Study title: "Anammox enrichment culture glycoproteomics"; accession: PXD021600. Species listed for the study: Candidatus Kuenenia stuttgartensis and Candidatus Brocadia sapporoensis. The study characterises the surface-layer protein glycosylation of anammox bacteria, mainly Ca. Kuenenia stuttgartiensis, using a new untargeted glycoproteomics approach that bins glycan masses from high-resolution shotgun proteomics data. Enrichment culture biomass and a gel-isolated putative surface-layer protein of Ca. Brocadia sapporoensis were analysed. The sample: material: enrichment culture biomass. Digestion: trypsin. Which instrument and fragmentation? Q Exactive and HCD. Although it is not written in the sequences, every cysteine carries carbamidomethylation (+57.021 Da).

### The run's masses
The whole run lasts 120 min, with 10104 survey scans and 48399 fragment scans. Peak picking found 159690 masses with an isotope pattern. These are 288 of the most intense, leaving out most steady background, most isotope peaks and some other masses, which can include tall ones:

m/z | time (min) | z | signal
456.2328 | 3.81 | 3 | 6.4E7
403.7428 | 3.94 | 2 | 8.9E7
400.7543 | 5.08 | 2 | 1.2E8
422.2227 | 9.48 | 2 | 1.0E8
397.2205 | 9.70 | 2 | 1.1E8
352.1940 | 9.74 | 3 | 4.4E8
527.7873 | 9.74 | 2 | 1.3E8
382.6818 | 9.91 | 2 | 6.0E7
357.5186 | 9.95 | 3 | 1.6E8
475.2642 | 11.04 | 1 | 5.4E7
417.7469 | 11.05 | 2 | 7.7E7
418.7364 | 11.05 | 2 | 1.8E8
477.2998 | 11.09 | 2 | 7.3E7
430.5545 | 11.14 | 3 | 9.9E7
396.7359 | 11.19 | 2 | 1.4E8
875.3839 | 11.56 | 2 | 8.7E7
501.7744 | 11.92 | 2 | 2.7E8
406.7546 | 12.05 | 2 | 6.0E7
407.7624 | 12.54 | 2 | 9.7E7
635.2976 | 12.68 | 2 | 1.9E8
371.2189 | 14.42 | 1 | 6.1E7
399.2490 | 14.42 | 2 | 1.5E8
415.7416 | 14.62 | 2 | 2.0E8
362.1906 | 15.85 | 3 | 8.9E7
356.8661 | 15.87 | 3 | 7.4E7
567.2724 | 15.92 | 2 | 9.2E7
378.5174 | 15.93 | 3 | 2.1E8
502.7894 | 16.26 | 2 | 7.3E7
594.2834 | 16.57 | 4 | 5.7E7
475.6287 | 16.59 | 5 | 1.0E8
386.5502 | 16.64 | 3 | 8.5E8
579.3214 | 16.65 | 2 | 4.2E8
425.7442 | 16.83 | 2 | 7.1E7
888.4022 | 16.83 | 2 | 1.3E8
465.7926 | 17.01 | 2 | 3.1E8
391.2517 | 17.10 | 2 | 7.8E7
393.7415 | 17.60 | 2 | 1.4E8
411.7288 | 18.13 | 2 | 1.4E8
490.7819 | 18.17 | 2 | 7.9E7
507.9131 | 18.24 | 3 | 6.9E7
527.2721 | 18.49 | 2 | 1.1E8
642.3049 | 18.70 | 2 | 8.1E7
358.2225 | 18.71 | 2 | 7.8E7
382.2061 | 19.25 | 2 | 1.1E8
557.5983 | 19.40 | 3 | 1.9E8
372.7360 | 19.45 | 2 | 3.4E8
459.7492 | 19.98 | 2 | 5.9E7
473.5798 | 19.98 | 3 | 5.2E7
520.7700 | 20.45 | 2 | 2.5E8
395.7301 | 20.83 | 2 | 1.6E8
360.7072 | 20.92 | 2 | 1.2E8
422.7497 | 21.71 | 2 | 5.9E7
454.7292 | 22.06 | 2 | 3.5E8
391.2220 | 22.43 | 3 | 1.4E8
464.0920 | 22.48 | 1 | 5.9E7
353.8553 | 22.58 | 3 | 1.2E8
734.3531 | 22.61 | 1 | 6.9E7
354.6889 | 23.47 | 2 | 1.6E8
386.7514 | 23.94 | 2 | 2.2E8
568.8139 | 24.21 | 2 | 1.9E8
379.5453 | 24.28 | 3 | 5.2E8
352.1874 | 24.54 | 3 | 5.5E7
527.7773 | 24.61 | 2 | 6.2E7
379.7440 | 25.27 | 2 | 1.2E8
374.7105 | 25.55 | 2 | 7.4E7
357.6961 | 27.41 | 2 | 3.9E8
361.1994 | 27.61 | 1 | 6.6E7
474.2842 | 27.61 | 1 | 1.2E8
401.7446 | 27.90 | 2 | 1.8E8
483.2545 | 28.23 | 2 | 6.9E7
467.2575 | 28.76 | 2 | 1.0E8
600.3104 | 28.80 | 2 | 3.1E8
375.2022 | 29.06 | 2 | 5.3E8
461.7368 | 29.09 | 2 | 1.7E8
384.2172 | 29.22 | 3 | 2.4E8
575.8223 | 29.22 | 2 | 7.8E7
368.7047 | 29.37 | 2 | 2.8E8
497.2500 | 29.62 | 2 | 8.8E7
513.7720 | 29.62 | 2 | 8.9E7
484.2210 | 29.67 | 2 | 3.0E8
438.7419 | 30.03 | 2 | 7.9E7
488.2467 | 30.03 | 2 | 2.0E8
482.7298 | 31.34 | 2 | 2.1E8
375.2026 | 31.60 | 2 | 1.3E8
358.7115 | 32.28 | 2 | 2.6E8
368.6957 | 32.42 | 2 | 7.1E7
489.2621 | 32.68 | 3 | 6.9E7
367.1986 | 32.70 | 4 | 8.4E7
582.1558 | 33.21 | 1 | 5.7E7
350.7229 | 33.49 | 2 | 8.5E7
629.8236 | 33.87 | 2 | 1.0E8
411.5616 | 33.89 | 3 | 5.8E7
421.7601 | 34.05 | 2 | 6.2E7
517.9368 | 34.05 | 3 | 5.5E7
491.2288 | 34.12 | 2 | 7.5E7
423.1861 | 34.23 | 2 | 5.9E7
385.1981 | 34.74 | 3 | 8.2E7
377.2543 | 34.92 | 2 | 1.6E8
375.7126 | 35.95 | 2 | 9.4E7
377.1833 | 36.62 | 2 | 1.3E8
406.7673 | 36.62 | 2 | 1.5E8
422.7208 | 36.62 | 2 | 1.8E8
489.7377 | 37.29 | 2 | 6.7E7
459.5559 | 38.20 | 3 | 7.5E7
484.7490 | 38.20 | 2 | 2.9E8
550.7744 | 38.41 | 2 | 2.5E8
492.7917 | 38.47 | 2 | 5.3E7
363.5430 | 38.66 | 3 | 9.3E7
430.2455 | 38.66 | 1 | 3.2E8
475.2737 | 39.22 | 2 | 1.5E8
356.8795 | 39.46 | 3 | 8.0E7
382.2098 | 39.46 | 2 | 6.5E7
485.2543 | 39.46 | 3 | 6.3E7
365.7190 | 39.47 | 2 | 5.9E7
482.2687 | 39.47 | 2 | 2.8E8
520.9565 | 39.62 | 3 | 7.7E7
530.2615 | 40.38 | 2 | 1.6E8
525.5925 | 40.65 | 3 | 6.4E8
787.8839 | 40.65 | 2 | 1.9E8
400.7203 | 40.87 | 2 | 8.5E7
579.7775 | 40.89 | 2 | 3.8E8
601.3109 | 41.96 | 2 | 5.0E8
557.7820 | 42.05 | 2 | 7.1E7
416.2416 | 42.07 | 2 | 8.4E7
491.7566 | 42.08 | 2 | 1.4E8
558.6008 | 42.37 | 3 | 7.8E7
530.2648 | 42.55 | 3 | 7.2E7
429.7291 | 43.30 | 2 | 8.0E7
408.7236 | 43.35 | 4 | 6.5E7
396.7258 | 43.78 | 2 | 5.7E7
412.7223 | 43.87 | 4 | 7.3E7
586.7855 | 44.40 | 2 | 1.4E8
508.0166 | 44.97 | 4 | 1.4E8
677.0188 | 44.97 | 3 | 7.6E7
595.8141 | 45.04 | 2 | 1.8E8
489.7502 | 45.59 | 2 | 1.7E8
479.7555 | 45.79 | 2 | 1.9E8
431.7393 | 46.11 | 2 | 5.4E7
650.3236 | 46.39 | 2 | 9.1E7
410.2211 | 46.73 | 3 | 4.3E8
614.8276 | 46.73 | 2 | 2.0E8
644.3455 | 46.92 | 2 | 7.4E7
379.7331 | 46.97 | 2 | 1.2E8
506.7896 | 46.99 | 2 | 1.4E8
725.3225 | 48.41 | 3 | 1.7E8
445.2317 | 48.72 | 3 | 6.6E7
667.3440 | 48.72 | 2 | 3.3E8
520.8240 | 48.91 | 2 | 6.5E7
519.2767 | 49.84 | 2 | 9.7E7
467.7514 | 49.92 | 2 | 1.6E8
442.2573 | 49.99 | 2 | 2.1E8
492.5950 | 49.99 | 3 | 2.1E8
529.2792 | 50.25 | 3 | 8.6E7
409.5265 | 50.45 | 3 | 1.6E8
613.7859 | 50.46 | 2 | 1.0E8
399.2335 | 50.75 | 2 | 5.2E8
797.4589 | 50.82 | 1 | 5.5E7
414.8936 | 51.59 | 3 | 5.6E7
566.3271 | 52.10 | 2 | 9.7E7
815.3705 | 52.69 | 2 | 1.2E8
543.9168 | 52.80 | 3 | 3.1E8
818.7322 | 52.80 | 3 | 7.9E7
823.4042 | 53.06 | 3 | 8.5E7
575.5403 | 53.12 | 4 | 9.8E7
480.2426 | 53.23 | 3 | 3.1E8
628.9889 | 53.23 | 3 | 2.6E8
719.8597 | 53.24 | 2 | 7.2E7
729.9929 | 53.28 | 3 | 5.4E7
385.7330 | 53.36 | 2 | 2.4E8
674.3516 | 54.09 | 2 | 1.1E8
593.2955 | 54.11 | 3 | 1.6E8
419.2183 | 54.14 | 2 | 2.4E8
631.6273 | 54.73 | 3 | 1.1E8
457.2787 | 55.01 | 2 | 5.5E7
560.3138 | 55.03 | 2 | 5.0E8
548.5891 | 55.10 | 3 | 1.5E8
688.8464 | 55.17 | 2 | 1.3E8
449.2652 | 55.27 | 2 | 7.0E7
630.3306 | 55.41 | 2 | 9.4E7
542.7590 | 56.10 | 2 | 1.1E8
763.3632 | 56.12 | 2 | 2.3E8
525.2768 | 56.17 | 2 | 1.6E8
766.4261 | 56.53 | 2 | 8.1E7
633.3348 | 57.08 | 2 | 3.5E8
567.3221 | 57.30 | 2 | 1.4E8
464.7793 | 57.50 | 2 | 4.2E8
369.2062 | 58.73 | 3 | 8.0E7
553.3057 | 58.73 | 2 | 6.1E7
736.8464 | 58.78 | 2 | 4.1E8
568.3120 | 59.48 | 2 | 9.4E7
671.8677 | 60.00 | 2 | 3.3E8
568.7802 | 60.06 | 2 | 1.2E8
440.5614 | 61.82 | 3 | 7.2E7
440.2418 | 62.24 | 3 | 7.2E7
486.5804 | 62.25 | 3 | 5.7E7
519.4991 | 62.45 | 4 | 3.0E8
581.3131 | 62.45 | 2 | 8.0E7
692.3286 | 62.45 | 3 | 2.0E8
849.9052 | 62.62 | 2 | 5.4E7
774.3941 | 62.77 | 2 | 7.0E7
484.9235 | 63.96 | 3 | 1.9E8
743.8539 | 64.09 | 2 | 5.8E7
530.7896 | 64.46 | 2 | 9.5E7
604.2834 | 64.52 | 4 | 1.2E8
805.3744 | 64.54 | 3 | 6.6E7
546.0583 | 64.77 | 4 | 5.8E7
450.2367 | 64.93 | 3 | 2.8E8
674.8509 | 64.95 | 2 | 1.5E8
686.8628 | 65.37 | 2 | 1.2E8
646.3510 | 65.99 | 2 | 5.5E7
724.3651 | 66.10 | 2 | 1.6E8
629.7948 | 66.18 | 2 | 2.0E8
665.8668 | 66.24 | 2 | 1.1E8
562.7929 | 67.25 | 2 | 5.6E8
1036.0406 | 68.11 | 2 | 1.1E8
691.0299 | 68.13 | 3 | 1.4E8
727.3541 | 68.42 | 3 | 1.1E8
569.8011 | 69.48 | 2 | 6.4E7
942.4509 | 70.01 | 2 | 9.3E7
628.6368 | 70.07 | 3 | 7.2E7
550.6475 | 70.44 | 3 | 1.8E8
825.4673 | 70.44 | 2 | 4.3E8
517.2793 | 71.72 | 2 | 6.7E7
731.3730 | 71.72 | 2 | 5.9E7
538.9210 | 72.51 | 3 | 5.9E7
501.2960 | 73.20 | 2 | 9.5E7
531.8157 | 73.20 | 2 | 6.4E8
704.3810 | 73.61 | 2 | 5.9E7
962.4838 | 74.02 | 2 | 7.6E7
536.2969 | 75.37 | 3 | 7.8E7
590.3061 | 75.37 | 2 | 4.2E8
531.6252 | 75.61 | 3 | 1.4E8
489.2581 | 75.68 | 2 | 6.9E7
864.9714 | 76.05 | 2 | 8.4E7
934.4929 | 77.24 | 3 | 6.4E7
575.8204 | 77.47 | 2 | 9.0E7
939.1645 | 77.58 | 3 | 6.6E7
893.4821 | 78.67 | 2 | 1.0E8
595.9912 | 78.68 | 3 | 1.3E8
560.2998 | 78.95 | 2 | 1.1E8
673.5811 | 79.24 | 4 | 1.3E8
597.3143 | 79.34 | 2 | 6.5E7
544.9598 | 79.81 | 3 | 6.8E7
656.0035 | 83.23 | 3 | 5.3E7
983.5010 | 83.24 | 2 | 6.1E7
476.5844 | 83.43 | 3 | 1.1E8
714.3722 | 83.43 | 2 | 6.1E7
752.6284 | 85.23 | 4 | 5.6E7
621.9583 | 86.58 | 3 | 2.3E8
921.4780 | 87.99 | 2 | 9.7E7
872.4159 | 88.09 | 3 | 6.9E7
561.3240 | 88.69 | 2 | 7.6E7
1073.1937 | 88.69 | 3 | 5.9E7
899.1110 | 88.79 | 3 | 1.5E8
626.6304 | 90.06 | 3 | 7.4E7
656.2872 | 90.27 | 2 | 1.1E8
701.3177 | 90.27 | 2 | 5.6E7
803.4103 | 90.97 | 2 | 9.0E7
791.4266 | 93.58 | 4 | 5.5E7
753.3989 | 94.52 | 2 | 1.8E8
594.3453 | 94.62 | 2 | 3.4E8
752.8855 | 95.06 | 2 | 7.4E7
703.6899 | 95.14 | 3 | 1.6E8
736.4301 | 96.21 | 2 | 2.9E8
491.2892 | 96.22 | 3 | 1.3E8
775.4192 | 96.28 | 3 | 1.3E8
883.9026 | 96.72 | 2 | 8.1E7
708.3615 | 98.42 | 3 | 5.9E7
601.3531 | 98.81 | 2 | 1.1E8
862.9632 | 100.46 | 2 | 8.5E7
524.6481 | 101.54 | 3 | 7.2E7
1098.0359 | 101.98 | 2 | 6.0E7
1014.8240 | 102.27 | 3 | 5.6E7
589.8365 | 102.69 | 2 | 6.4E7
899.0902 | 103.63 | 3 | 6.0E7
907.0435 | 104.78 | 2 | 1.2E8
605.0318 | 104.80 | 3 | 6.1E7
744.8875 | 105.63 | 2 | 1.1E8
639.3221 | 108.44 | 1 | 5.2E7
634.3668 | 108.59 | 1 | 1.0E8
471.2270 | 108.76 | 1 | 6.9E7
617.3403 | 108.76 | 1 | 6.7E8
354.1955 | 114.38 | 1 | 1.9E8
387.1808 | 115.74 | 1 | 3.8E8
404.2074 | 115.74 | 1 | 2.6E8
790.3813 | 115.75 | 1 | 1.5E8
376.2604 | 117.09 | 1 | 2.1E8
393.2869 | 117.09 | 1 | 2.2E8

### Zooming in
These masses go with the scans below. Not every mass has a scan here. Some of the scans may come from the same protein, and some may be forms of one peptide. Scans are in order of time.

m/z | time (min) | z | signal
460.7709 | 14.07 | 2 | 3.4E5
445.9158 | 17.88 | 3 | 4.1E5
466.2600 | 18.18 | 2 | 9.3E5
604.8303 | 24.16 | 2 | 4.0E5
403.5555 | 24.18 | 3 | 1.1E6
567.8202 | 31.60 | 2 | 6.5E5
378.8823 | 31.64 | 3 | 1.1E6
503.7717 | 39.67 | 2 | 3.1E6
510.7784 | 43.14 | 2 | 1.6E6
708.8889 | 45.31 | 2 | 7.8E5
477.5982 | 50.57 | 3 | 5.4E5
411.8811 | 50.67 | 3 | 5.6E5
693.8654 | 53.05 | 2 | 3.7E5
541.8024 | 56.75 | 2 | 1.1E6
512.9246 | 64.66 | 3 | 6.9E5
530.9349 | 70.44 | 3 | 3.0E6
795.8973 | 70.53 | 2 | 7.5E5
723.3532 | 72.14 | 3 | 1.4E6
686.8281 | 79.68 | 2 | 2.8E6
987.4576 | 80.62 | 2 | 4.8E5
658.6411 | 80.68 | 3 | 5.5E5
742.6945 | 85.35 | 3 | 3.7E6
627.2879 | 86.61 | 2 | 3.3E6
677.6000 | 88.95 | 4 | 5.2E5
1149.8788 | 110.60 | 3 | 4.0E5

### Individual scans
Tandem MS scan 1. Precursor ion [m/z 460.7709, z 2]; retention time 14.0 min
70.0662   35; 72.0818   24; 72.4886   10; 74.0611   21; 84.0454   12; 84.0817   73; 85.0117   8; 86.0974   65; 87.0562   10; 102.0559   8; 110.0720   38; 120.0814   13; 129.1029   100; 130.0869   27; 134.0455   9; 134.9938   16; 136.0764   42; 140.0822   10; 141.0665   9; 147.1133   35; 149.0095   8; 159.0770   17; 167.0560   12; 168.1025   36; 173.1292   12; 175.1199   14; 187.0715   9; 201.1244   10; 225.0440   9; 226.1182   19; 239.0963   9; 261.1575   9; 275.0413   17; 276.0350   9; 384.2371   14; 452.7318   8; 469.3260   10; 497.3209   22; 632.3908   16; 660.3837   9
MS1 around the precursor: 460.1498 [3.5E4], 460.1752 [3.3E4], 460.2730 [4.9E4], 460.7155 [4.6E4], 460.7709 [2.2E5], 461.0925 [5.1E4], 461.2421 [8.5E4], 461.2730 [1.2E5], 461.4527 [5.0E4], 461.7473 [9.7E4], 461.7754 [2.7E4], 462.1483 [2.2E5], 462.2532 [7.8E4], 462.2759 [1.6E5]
Annotation: y1 +K 147.1133, y2 +N 261.1575, b3 +RNL 384.2371, b4 +L 497.3209, b5 +Y 660.3837, y1-H2O 129.1029, y1-NH3 130.0869, a4 469.3260, a5 632.3908, immonium K-NH3 84.0817, immonium L/I 86.0974, immonium N 87.0562, immonium Y 136.0764
Peptide call: RNLLYNK
Reliability: 0.65
Also possible: another sequence or form 0.35

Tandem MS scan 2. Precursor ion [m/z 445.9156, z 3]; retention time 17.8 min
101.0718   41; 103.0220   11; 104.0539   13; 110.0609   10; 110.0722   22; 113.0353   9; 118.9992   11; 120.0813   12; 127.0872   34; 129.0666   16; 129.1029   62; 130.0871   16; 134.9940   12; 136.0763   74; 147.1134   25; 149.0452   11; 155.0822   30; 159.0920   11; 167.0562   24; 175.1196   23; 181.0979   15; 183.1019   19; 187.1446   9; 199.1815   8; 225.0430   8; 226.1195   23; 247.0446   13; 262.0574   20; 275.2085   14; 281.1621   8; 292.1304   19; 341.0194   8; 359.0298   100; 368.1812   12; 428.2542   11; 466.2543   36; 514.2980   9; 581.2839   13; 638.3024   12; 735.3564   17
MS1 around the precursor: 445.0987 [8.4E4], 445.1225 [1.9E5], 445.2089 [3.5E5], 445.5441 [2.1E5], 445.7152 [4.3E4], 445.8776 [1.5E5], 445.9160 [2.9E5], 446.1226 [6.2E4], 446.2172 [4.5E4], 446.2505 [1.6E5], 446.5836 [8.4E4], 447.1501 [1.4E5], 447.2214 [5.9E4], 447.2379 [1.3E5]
Annotation: y1 +K 147.1134, y2 +K 275.2085, b2 +GA 129.0666, b3 +Y 292.1304, y1-H2O 129.1029, y1-NH3 130.0871, y9-NH3++ 514.2980, a2 101.0718, immonium Y 136.0763
Peptide call: GAYQIVDKADKK
Reliability: 0.90
Also possible: none in contention

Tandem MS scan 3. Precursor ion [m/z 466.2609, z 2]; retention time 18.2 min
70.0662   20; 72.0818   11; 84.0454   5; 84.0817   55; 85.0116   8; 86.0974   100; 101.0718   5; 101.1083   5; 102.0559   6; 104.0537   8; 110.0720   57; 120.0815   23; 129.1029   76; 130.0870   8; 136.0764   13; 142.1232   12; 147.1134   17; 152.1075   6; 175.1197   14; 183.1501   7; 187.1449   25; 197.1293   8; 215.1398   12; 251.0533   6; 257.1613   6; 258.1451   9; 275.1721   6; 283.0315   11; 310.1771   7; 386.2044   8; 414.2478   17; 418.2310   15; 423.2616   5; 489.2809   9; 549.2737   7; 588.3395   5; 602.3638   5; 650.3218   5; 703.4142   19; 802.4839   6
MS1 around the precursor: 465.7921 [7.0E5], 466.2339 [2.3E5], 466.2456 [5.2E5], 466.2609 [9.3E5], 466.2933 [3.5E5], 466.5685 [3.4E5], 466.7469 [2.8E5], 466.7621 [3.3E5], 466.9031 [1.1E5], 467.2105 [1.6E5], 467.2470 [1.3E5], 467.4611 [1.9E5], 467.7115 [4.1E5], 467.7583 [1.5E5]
Annotation: y1 +K 147.1134, y2 +Q 275.1721, y5 +AIE 588.3395, b2 +LT 215.1398, y1-H2O 129.1029, y1-NH3 130.0870, y2-H2O 257.1613, y2-NH3 258.1451, y3-H2O 386.2044, b2-H2O 197.1293, a2 187.1449, immonium E-H2O 84.0454, immonium K-NH3 84.0817, immonium L/I 86.0974, immonium Q 101.0718, immonium K 101.1083, immonium E 102.0559
Peptide call: LTEAIEQK
Reliability: 0.98
Also possible: none in contention
Likely interfering peptide: KVTLGGSIR, charge 2, m/z 465.79; its peaks: y1 175.1197, y5 489.2809, y6 602.3638, y7 703.4142, y8 802.4839

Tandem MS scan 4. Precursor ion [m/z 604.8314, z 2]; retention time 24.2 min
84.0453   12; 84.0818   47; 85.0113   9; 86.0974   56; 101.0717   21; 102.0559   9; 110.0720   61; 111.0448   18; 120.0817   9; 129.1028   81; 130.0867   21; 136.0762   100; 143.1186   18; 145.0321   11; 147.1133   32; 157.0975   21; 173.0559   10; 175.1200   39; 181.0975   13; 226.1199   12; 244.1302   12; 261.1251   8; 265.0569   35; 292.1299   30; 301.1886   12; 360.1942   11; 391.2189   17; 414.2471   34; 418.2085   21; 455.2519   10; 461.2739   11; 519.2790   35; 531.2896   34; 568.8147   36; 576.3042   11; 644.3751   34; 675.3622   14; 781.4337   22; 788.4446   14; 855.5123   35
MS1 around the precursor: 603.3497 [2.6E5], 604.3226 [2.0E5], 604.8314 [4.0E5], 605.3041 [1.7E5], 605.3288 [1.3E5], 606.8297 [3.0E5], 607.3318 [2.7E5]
Annotation: y1 +K 147.1133, y4 +KAD 461.2739, y5 +D 576.3042, y6 +V 675.3622, y7 +I 788.4446, b3 +GAY 292.1299, y1-H2O 129.1028, y1-NH3 130.0867, y2-H2O 244.1302, y9-H2O++ 531.2896, a2 101.0717, immonium Q-NH3 84.0453, immonium K-NH3 84.0818, immonium L/I 86.0974, immonium Y 136.0762
Peptide call: GAYQIVDKADK isolated at M+1
Reliability: 0.90
Also possible: none in contention

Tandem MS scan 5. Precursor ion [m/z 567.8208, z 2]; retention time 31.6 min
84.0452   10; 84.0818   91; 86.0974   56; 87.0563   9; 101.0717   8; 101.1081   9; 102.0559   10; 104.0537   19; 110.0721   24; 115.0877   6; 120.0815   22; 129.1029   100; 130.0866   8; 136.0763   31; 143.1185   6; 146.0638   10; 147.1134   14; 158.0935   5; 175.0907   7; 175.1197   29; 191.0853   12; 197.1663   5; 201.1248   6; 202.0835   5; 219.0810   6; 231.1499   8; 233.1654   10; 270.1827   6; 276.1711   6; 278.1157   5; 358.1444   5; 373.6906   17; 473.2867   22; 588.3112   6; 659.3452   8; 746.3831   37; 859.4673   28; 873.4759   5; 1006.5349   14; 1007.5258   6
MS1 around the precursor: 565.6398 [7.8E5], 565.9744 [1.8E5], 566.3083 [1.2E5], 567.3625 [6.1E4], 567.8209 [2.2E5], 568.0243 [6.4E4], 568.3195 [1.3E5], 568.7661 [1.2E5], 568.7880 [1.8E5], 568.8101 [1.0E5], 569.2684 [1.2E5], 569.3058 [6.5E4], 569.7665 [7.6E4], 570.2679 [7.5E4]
Annotation: y1 +R 175.1197, y5 473.2867, y6 +D 588.3112, y7 +A 659.3452, y8 +S 746.3831, y8++ 373.6906, y9 +I 859.4673, y10 +F 1006.5349, b2 +KF 276.1711, y1-NH3 158.0935, a1 101.1081, immonium K-NH3 84.0818, immonium L/I 86.0974, immonium F 120.0815
Peptide call: KFISADGGLAR
Reliability: 0.99
Also possible: none in contention

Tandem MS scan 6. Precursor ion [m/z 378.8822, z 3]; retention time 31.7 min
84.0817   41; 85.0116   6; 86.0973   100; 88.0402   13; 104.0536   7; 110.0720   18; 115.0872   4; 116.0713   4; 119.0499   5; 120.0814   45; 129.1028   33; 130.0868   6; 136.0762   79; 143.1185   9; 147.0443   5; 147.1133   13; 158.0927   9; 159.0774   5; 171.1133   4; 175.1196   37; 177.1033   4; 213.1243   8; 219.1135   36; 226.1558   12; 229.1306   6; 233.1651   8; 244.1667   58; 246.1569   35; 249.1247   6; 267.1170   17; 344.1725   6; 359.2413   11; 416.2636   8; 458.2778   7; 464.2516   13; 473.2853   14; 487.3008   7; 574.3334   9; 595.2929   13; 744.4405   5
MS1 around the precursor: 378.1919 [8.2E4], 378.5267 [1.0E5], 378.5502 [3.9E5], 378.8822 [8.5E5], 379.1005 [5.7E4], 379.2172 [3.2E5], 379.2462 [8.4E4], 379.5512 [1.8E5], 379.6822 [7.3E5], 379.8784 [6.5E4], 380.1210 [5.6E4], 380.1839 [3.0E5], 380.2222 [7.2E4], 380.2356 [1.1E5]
Annotation: y1 +R 175.1196, y2 +A 246.1569, y3 +L 359.2413, y4 +G 416.2636, y5 +G 473.2853, y1-NH3 158.0927, y2-NH3 229.1306, b4-H2O 458.2778, immonium K-NH3 84.0817, immonium L/I 86.0973, immonium D 88.0402, immonium F 120.0814
Peptide call: KFISADGGLAR
Reliability: 0.99
Also possible: none in contention

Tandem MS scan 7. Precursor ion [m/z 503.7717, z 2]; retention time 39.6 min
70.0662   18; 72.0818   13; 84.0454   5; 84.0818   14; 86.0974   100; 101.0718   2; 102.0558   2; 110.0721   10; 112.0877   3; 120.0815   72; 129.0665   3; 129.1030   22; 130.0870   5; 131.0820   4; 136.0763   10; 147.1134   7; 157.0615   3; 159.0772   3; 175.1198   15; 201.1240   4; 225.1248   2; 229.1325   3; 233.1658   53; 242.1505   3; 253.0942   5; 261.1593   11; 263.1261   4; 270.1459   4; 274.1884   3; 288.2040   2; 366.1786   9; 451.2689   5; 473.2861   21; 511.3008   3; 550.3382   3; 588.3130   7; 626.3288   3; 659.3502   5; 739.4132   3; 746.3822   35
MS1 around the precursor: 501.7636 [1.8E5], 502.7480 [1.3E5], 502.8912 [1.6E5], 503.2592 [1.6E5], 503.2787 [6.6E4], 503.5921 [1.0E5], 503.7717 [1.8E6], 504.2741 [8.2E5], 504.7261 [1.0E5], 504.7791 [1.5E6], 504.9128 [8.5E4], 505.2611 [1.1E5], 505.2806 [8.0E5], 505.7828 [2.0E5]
Against scan 5, the neutral mass is about 128.10 Da lighter. Recurring here: that scan's y1, y5, y6, y7 and y8.
Annotation: y1 +R 175.1198, y5 473.2861, y6 +D 588.3130, y7 +A 659.3502, y8 +S 746.3822, b2 +FI 261.1593, y2-NH3 229.1325, a2 233.1658, int(SA-CO) 131.0820, int(SA) 159.0772, int(IS) 201.1240, int(GLA) 242.1505, immonium L/I 86.0974, immonium R-NH3 112.0877, immonium F 120.0815
Peptide call: FISADGGLAR
Reliability: 0.99
Also possible: none in contention

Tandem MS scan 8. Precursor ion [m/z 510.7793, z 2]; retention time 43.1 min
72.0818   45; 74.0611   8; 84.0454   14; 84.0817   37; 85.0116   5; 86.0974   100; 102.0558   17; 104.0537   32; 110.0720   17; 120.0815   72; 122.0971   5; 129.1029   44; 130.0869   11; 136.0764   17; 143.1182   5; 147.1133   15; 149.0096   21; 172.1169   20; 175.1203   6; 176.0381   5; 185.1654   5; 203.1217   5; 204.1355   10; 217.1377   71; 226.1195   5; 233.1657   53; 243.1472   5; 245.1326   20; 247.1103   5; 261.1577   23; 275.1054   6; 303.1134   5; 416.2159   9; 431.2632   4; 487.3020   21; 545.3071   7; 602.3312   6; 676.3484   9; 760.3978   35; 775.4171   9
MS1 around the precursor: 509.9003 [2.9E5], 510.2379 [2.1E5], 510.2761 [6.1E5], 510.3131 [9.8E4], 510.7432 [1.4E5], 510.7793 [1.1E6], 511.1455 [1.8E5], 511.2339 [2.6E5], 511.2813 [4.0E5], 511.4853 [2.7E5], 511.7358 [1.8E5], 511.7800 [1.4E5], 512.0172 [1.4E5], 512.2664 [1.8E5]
Annotation: y1 +K 147.1133, y2 +N 261.1577, y4 +GI 431.2632, y5 +N 545.3071, y6 +M 676.3484, y7 +V 775.4171, b2 +ML 245.1326, y1-H2O 129.1029, y1-NH3 130.0869, y2-H2O 243.1472, a2 217.1377, int(MNG) 303.1134, immonium V 72.0818, immonium K-NH3 84.0817, immonium L/I 86.0974, immonium M 104.0537
Peptide call: MLVMNGINK isolated at M+1
Reliability: 0.90
Also possible: none in contention

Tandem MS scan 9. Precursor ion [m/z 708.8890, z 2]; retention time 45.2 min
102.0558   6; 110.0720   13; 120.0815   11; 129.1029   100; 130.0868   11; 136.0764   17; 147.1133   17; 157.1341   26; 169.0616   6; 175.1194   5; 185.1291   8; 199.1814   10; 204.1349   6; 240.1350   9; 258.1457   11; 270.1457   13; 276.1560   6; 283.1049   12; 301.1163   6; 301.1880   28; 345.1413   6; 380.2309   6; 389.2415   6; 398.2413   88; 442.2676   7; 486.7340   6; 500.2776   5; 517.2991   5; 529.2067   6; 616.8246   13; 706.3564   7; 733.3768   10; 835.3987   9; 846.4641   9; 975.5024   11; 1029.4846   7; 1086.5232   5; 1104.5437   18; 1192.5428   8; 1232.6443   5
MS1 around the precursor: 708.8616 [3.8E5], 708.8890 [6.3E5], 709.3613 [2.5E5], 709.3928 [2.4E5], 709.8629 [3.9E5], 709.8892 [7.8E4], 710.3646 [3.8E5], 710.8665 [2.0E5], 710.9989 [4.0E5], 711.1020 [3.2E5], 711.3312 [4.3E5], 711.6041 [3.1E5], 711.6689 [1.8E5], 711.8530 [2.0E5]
Annotation: y1 +K 147.1133, y2 +E 276.1560, y3 +L 389.2415, y4 +Q 517.2991, y6 +SE 733.3768, y7 +L 846.4641, y8 +E 975.5024, y9 +E 1104.5437, y10 +K 1232.6443, y10++ 616.8246, b2 +AL 185.1291, b4 +KE 442.2676, y1-H2O 129.1029, y1-NH3 130.0868, y2-H2O 258.1457, y4-NH3 500.2776, a2 157.1341, int(SEQ) 345.1413, immonium E 102.0558
Peptide call: ALKEELSEQLEK
Reliability: 0.99
Also possible: none in contention

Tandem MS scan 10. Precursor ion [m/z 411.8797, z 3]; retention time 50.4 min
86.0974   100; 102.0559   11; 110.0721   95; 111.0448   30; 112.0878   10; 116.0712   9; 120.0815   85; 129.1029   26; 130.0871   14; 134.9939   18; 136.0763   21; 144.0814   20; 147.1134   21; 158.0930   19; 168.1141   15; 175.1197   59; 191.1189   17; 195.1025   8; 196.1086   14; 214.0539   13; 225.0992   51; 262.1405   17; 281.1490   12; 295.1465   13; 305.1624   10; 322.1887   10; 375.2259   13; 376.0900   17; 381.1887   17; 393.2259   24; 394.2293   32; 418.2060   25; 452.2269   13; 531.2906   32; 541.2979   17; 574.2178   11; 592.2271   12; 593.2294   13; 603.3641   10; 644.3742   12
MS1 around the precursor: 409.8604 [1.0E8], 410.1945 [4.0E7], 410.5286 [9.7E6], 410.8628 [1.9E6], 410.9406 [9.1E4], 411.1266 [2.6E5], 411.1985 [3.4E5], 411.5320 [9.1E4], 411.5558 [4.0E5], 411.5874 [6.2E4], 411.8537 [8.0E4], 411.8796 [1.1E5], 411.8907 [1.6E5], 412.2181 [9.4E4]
Annotation: none made
Peptide call: no peptide assigned

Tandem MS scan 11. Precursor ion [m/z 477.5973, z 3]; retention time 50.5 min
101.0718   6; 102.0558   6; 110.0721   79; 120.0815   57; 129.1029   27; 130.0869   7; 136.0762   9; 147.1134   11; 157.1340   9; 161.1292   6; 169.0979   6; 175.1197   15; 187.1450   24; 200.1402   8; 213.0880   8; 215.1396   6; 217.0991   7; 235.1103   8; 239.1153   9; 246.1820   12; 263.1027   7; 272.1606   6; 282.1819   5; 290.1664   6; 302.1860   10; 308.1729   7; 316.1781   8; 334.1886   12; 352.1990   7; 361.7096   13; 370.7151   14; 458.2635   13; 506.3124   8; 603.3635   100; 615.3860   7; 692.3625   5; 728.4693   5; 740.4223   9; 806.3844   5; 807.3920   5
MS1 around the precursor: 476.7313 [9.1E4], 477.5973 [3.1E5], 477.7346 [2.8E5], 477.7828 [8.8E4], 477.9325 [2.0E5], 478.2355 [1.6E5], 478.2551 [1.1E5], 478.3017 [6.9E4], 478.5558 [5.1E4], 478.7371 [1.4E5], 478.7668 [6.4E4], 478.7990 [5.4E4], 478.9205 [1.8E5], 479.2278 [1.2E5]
Annotation: y1 +K 147.1134, y2 +E[Methyl] 290.1664, y1-H2O 129.1029, y1-NH3 130.0869, y2-H2O 272.1606, b6-NH3++ 334.1886, a2 157.1340, immonium Q 101.0718, immonium E 102.0558
Peptide call: ALKEELSEQLE[Methyl]K
Reliability: 0.35
Also possible: another sequence or form 0.65

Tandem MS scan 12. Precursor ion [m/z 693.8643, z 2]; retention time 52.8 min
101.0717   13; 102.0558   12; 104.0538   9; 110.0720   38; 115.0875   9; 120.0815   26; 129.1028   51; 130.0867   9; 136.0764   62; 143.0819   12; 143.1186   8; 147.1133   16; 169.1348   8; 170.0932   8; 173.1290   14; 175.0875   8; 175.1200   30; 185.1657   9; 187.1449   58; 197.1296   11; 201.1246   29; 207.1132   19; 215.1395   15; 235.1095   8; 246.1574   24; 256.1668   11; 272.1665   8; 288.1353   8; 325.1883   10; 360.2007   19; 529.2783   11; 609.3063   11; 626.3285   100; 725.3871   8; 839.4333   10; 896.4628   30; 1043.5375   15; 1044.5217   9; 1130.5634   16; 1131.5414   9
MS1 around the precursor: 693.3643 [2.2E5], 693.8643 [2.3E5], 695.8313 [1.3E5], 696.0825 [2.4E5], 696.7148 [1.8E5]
Annotation: y1 +R 175.1200, y2 +A 246.1574, y5 +PGE 529.2783, y6 +P 626.3285, y8 +NV 839.4333, y9 +G 896.4628, y10 +F 1043.5375, y11 +S 1130.5634, b2 +AA 143.0819, b3 +L 256.1668, y6-NH3 609.3063, b4-H2O 325.1883, a2 115.0875, int(VP-CO) 169.1348, int(LS-CO) 173.1290, int(VP) 197.1296, int(LS) 201.1246, int(SF-CO) 207.1132, int(SF) 235.1095, immonium E 102.0558, immonium F 120.0815
Peptide call: AALSFGNVPPGEAR isolated at M+1
Reliability: 0.99
Also possible: none in contention

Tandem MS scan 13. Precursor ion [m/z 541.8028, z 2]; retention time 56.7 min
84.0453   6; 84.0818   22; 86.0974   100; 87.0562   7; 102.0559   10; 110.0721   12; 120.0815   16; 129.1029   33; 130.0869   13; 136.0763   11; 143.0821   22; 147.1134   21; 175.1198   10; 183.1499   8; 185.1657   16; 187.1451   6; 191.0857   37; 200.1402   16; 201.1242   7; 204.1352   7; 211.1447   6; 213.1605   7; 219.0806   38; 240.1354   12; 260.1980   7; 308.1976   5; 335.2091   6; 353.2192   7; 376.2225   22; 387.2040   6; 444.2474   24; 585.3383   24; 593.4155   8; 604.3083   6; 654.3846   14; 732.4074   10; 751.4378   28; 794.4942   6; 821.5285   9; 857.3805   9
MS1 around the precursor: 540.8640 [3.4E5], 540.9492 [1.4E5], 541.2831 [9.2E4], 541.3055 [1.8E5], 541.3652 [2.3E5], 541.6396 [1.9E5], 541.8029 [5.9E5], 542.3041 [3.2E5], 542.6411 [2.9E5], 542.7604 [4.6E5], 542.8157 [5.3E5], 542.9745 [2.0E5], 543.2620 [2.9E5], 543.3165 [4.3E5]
Annotation: y1 +K 147.1134, y4 +PAE 444.2474, y6 +PL 654.3846, y7 +P 751.4378, y7++ 376.2225, b2 +SM 219.0806, y1-H2O 129.1029, y1-NH3 130.0869, a2 191.0857, int(LP-CO) 183.1499, int(LP) 211.1447, int(LPP) 308.1976, immonium E-H2O 84.0453, immonium K-NH3 84.0818, immonium L/I 86.0974, immonium E 102.0559
Peptide call: SMLPPLPAEK
Reliability: 0.99
Also possible: none in contention

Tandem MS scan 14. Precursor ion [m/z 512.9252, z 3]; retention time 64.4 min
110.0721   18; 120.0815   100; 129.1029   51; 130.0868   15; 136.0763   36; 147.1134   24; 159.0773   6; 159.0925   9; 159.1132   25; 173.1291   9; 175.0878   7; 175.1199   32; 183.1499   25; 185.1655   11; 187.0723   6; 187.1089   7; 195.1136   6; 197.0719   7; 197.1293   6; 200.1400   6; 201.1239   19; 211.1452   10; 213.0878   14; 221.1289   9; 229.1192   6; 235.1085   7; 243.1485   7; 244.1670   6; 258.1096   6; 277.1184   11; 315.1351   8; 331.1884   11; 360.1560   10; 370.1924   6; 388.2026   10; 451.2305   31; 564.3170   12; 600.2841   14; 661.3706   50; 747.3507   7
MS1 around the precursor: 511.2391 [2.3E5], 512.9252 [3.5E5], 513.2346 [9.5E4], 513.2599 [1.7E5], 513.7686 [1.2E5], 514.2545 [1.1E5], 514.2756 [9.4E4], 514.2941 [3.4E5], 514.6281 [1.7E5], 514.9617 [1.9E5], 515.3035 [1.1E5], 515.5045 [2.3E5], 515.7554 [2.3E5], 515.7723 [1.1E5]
Annotation: y1 +R 175.1199, y3 +FE 451.2305, y4 +I 564.3170, y5 +P 661.3706, y5++ 331.1884, b3 +KMQ 388.2026, b5 +PD 600.2841, b6 +F 747.3507, b3-H2O 370.1924, int(PI-CO) 183.1499, int(PI) 211.1452, int(PD) 213.0878, int(FE) 277.1184, int(PDF) 360.1560, immonium F 120.0815
Peptide call: KMQPDFEPIFER
Reliability: 0.99
Also possible: none in contention

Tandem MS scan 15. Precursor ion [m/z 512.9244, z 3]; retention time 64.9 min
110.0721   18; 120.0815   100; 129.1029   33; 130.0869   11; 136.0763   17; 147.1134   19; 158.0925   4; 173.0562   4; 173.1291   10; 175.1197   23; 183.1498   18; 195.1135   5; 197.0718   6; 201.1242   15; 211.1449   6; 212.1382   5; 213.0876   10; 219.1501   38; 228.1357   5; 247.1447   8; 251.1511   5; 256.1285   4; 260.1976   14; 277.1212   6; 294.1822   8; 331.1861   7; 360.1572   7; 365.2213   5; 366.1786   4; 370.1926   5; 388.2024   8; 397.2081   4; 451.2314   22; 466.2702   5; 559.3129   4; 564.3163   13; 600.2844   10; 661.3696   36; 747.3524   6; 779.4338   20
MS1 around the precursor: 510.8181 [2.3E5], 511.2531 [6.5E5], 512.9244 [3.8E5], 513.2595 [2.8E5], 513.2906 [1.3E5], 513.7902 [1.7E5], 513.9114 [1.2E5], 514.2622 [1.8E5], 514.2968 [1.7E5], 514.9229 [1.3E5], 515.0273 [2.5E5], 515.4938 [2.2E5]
The same precursor as scan 14 and at about the same time. Recurring here: scan 14's b3, b5, b6, y1, y3, y4, y5 and y5++.
Annotation: y1 +R 175.1197, y3 +FE 451.2314, y4 +I 564.3163, y5 +P 661.3696, y5++ 331.1861, b3 +KMQ 388.2024, b5 +PD 600.2844, b6 +F 747.3524, y1-NH3 158.0925, b3-H2O 370.1926, int(PI-CO) 183.1498, int(PI) 211.1449, int(PD) 213.0876, int(FE) 277.1212, int(PDF) 360.1572, immonium F 120.0815
Peptide call: KMQPDFEPIFER
Reliability: 0.99
Also possible: none in contention

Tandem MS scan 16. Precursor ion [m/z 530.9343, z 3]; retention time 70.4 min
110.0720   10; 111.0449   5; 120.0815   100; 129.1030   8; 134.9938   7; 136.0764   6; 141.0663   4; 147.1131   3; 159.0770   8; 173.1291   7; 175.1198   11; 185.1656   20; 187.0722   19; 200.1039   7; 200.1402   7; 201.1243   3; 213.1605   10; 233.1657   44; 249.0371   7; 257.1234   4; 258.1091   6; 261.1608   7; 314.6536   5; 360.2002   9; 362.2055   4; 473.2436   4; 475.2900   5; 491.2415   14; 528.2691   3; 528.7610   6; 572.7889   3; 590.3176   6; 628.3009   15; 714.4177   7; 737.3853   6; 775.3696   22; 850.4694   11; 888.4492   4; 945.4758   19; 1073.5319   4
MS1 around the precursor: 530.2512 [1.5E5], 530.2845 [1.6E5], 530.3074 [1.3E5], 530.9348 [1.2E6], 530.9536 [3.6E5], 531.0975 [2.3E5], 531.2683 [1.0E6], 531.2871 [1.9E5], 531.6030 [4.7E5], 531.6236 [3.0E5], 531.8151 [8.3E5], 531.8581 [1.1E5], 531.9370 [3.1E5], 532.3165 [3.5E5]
Annotation: y1 +R 175.1198, y3 +GQ 360.2002, y4 +M 491.2415, y5 +H 628.3009, y5++ 314.6536, y6 +F 775.3696, y7 +I 888.4492, y8 +G 945.4758, y8++ 473.2436, y9 +Q 1073.5319, y10++ +A 572.7889, b2 +FL 261.1608, y9-NH3++ 528.7610, a2 233.1657, int(GE-CO) 159.0770, int(GE) 187.0722, int(AQ) 200.1039, int(AQG) 257.1234, int(GEA) 258.1091, immonium H 110.0720, immonium F 120.0815
Peptide call: FLGEAQGIFHMGQR
Reliability: 0.80
Also possible: FLGEAQGLFHMGQR 0.15
Likely interfering peptide: IVLFDLNTK, charge 2, m/z 531.82; its peaks: y1 147.1131, b2 213.1605, y3 362.2055, y4 475.2900, y5 590.3176, y6 737.3853, y7 850.4694

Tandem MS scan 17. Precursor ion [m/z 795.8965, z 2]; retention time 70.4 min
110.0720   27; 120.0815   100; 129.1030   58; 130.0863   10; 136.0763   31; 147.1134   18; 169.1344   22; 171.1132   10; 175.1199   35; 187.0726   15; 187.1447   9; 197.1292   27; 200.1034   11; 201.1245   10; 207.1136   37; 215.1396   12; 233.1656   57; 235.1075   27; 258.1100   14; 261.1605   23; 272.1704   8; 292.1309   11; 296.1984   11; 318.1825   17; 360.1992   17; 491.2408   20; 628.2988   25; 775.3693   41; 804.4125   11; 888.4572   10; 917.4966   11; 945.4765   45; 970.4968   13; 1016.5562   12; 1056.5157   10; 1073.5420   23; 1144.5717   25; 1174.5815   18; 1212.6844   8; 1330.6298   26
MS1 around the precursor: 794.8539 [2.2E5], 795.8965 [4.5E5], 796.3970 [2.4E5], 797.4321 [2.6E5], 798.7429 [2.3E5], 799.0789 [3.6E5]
Annotation: y1 +R 175.1199, y3 +GQ 360.1992, y4 +M 491.2408, y5 +H 628.2988, y6 +F 775.3693, y7 +I 888.4572, y8 +G 945.4765, y9 +Q 1073.5420, y10 +A 1144.5717, y12 +GE 1330.6298, b2 +FL 261.1605, b3 +G 318.1825, y9-NH3 1056.5157, a2 233.1656, int(LG) 171.1132, int(GE) 187.0726, int(AQ) 200.1034, int(GEA) 258.1100, immonium H 110.0720, immonium F 120.0815
Peptide call: FLGEAQGIFHMGQR
Reliability: 0.80
Also possible: FLGEAQGLFHMGQR 0.15

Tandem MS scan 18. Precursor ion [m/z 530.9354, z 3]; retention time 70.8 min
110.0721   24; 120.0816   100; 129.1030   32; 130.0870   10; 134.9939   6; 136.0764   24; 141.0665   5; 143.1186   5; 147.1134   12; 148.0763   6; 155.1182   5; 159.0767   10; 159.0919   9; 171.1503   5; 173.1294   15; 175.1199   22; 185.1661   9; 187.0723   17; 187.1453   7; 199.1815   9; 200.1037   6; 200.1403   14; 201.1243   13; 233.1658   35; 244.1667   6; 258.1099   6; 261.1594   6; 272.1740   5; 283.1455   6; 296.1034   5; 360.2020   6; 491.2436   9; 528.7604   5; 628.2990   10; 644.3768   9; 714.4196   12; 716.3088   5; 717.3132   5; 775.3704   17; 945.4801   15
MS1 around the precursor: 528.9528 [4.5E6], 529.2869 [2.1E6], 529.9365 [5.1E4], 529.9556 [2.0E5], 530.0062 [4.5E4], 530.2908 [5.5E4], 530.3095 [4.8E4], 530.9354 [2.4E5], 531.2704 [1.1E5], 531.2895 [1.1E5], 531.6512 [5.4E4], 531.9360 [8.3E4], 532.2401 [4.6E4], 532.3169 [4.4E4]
Annotation: y1 +R 175.1199, y3 +GQ 360.2020, y4 +M 491.2436, y5 +H 628.2990, y6 +F 775.3704, y8 +GI 945.4801, b2 +FL 261.1594, y9-NH3++ 528.7604, a2 233.1658, int(GE-CO) 159.0767, int(GE) 187.0723, int(AQ) 200.1037, int(GEA) 258.1099, immonium H 110.0721, immonium F 120.0816
Peptide call: FLGEAQGIFHMGQR
Reliability: 0.80
Also possible: FLGEAQGLFHMGQR 0.15

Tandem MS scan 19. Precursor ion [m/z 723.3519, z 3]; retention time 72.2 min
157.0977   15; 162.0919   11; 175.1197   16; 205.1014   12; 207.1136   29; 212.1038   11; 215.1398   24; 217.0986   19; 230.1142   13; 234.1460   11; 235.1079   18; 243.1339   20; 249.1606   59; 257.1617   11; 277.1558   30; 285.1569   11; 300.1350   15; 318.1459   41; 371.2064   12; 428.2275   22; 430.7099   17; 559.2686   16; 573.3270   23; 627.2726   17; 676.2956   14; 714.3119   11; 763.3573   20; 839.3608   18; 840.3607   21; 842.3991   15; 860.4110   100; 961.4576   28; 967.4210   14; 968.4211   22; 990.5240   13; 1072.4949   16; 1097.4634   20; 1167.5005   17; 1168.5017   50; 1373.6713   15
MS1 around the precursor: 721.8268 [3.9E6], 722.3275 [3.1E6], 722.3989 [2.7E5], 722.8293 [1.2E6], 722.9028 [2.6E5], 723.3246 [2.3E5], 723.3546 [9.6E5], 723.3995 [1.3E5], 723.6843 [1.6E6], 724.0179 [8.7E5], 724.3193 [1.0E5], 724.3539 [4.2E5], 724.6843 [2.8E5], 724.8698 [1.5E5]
Annotation: y2 +SK 234.1460, y3 +H 371.2064, y4 +G 428.2275, y5 +M 559.2686, y7 +GF 763.3573, y8 +P 860.4110, y8++ 430.7099, y9 +T 961.4576, y14 1373.6713, b2 +FS 235.1079, y8-H2O 842.3991, y10-NH3 1072.4949, b2-H2O 217.0986, b3-H2O 318.1459, a2 207.1136, int(VG) 157.0977, int(QT-H2O) 212.1038, int(QT) 230.1142, int(GGGL) 285.1569, int(PGFMGH) 627.2726
Peptide call: FSTMAGTVGGGLQTPGFMGHSK
Reliability: 0.90
Also possible: none in contention

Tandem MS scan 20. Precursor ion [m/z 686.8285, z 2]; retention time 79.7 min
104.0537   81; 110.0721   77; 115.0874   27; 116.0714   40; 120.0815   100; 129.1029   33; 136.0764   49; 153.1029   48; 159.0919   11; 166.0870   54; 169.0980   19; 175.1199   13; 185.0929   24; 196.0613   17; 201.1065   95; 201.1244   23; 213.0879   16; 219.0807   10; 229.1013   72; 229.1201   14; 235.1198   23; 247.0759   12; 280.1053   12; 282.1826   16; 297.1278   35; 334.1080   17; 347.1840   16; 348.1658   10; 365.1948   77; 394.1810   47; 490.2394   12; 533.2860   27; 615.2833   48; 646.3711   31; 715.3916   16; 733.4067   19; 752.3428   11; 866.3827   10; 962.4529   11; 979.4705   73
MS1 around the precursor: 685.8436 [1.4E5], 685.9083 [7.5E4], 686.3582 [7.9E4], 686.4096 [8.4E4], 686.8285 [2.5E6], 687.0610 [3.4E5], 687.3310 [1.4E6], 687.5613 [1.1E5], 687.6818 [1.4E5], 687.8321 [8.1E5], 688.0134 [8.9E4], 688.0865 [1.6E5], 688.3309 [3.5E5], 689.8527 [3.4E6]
Annotation: y1 +F 166.0870, y2 +M 297.1278, y3 +P 394.1810, b3 +INH 365.1948, b5 +PA 533.2860, b6 +L 646.3711, b7 +S 733.4067, b9 +MD 979.4705, b9++ 490.2394, b3-H2O 347.1840, b3-NH3 348.1658, b7-H2O 715.3916, b9-NH3 962.4529, int(PA) 169.0980, int(DP-CO) 185.0929, int(PM-CO) 201.1065, int(LS) 201.1244, int(DP) 213.0879, int(SM) 219.0807, int(PM) 229.1013, int(HP) 235.1198, int(MD) 247.0759, int(PAL) 282.1826, int(SMD) 334.1080, int(PALSMD) 615.2833, immonium M 104.0537, immonium H 110.0721, immonium F 120.0815
Peptide call: INHPALSMDPMF
Reliability: 0.99
Also possible: none in contention

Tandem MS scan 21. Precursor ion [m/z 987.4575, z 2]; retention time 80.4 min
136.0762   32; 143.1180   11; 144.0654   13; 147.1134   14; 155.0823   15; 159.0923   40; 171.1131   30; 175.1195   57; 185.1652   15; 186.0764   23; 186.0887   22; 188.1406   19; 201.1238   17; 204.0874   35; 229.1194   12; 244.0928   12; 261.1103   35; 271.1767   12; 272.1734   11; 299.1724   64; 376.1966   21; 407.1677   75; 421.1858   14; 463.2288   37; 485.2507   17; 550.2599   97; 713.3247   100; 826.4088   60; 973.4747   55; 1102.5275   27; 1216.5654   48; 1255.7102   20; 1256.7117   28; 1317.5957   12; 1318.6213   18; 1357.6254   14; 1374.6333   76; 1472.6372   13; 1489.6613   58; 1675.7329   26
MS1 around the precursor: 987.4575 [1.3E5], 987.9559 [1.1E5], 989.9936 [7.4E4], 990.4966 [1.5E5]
Annotation: y1 +R 175.1195, y3 +SN 376.1966, y4 +S 463.2288, y5 +S 550.2599, y6 +Y 713.3247, y7 +L 826.4088, y8 +F 973.4747, y9 +E 1102.5275, y10 +N 1216.5654, y12 +GT 1374.6333, y13 +D 1489.6613, y14 +W 1675.7329, b2 +LG 171.1131, b3 +Q 299.1724, b4 +W 485.2507, y13-NH3 1472.6372, a2 143.1180, a3 271.1767, int(GQ) 186.0887, int(NE) 244.0928, immonium Y 136.0762, immonium W 159.0923
Peptide call: LGQWDGTNEFLYSSSNR
Reliability: 0.99
Also possible: none in contention

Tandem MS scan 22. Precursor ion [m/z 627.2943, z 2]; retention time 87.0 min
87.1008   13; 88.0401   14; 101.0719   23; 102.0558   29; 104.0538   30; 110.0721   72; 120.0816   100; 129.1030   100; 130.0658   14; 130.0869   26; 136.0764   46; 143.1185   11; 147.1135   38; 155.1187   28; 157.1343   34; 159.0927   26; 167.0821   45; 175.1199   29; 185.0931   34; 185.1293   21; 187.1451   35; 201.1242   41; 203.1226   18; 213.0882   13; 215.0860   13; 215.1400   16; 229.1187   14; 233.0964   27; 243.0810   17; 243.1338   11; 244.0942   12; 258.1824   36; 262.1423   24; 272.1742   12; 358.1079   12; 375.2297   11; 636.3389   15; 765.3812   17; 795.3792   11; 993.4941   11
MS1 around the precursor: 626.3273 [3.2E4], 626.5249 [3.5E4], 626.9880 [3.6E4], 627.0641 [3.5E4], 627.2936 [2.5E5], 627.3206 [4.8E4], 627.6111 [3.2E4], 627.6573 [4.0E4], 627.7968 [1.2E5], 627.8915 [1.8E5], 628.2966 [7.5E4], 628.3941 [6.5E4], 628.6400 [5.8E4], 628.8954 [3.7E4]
Annotation: y1 +K 147.1135, y2 +D 262.1423, y3 +L 375.2297, y5 +NF 636.3389, y6 +E 765.3812, y8 +DL 993.4941, y1-H2O 129.1030, y1-NH3 130.0869, b2-H2O 243.0810, b3-H2O 358.1079, a1 102.0558, a2 233.0964, immonium D 88.0401, immonium M 104.0538, immonium F 120.0816
Peptide call: EMDLENFLDK
Reliability: 0.99
Also possible: none in contention

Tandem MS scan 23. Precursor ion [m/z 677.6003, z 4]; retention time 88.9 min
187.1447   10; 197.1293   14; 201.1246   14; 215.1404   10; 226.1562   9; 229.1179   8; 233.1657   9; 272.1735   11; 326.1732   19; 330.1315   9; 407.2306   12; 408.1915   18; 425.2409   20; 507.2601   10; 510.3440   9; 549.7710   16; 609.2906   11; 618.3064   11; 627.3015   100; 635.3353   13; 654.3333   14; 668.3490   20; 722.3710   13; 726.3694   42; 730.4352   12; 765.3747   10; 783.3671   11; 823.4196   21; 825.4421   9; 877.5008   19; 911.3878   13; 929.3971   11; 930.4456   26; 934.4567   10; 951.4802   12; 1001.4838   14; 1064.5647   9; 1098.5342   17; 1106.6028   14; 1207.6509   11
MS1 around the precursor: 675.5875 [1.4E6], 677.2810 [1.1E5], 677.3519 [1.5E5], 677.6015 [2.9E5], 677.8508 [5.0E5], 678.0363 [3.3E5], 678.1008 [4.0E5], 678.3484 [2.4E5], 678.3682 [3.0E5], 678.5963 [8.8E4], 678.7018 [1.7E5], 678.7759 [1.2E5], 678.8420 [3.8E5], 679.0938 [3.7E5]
Annotation: y3 +CTK 408.1915, y4 +V 507.2601, y5 +F 654.3333, y6 +E 783.3671, y7 +F 930.4456, y8 +A 1001.4838, y9 +P 1098.5342, y9++ 549.7710, y6-H2O 765.3747
Peptide call: IRKDDMQIEIGGPGVPAFEFVCTK
Reliability: 0.90
Also possible: none in contention

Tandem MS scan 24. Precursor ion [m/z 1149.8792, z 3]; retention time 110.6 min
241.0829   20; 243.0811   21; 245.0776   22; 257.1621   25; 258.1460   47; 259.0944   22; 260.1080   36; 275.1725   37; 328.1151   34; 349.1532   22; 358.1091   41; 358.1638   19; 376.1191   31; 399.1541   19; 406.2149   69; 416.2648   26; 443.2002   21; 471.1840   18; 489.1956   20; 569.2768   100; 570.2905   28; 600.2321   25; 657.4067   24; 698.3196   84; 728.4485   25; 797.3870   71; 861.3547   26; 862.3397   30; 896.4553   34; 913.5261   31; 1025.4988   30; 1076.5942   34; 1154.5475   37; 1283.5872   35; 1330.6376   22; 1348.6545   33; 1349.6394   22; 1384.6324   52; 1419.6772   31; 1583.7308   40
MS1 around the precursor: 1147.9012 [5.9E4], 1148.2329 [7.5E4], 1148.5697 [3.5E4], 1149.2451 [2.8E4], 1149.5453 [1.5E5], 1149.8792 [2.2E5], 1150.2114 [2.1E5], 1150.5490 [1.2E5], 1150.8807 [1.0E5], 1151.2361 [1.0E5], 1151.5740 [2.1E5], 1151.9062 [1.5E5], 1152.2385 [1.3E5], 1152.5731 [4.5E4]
Annotation: y2 +QK 275.1725, y3 +M 406.2149, y4 +Y 569.2768, y5 +E 698.3196, y6 +V 797.3870, y7 +V 896.4553, y8 +E 1025.4988, y9 +E 1154.5475, y10 +E 1283.5872, y11 +T 1384.6324, y13 +AQ 1583.7308, b3 +EMD 376.1191, b11 1348.6545, b12 +A 1419.6772, y2-H2O 257.1621, y2-NH3 258.1460, y23-NH3++ 1349.6394, b2-H2O 243.0811, b3-H2O 358.1091, b5-H2O 600.2321, b7-H2O 861.3547, b7-NH3 862.3397, b11-H2O 1330.6376, int(EE-H2O) 241.0829, int(DE) 245.0776, int(EE) 259.0944, int(MQ) 260.1080, int(DLE) 358.1638
Peptide call: EMDLENFLDKIADETVAQTEEEVVEYMQK isolated at M+1
Reliability: 0.99
Also possible: none in contention

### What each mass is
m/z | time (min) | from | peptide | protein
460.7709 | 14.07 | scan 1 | RNLLYNK (uncertain) | acsB, if the peptide is right
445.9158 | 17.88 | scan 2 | GAYQIVDKADKK | acsB
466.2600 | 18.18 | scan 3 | LTEAIEQK | acsB
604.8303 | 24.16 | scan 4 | GAYQIVDKADK isolated at M+1 | acsB
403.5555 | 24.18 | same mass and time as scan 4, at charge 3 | GAYQIVDKADK isolated at M+1 | acsB
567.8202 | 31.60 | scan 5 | KFISADGGLAR | acsB
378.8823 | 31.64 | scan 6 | KFISADGGLAR | acsB
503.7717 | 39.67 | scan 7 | FISADGGLAR | acsB
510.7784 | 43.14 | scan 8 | MLVMNGINK isolated at M+1 | Putative membrane protein (Q1Q0U0)
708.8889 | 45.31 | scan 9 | ALKEELSEQLEK | acsB
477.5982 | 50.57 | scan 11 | ALKEELSEQLE[Methyl]K (only a guess) | acsB, if the peptide is right
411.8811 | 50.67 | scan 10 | no label | -
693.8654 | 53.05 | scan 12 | AALSFGNVPPGEAR isolated at M+1 | acsB
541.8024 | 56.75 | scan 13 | SMLPPLPAEK | acsB
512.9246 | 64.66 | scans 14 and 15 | KMQPDFEPIFER | acsB
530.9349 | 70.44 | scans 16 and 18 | FLGEAQGIFHMGQR (I or L uncertain) | acsB
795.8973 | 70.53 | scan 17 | FLGEAQGIFHMGQR (I or L uncertain) | acsB
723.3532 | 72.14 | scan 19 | FSTMAGTVGGGLQTPGFMGHSK | acsB
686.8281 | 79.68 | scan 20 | INHPALSMDPMF | acsB
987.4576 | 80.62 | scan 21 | LGQWDGTNEFLYSSSNR | acsB
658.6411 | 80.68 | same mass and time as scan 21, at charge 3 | LGQWDGTNEFLYSSSNR | acsB
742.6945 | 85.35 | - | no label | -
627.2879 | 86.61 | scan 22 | EMDLENFLDK | acsB
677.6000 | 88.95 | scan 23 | IRKDDMQIEIGGPGVPAFEFVCTK | acsB
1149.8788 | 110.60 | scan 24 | EMDLENFLDKIADETVAQTEEEVVEYMQK isolated at M+1 | acsB

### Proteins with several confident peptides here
- Scans 2, 3, 4, 5, 6, 7, 9, 12, 13, 14, 15, 16, 17, 18, 19, 20, 21, 22, 23 and 24: 16 peptides of CO-methylating acetyl-CoA synthase (acsB, Q1PYY9, Kuenenia stuttgartiensis). These scans cover residues 12-31, 72-81, 219-232, 332-355, 393-404, 409-422, 560-576, 627-648, 655-665, 672-683 and 687-727 of its 727 residues. Scans 1 and 11 may belong here too.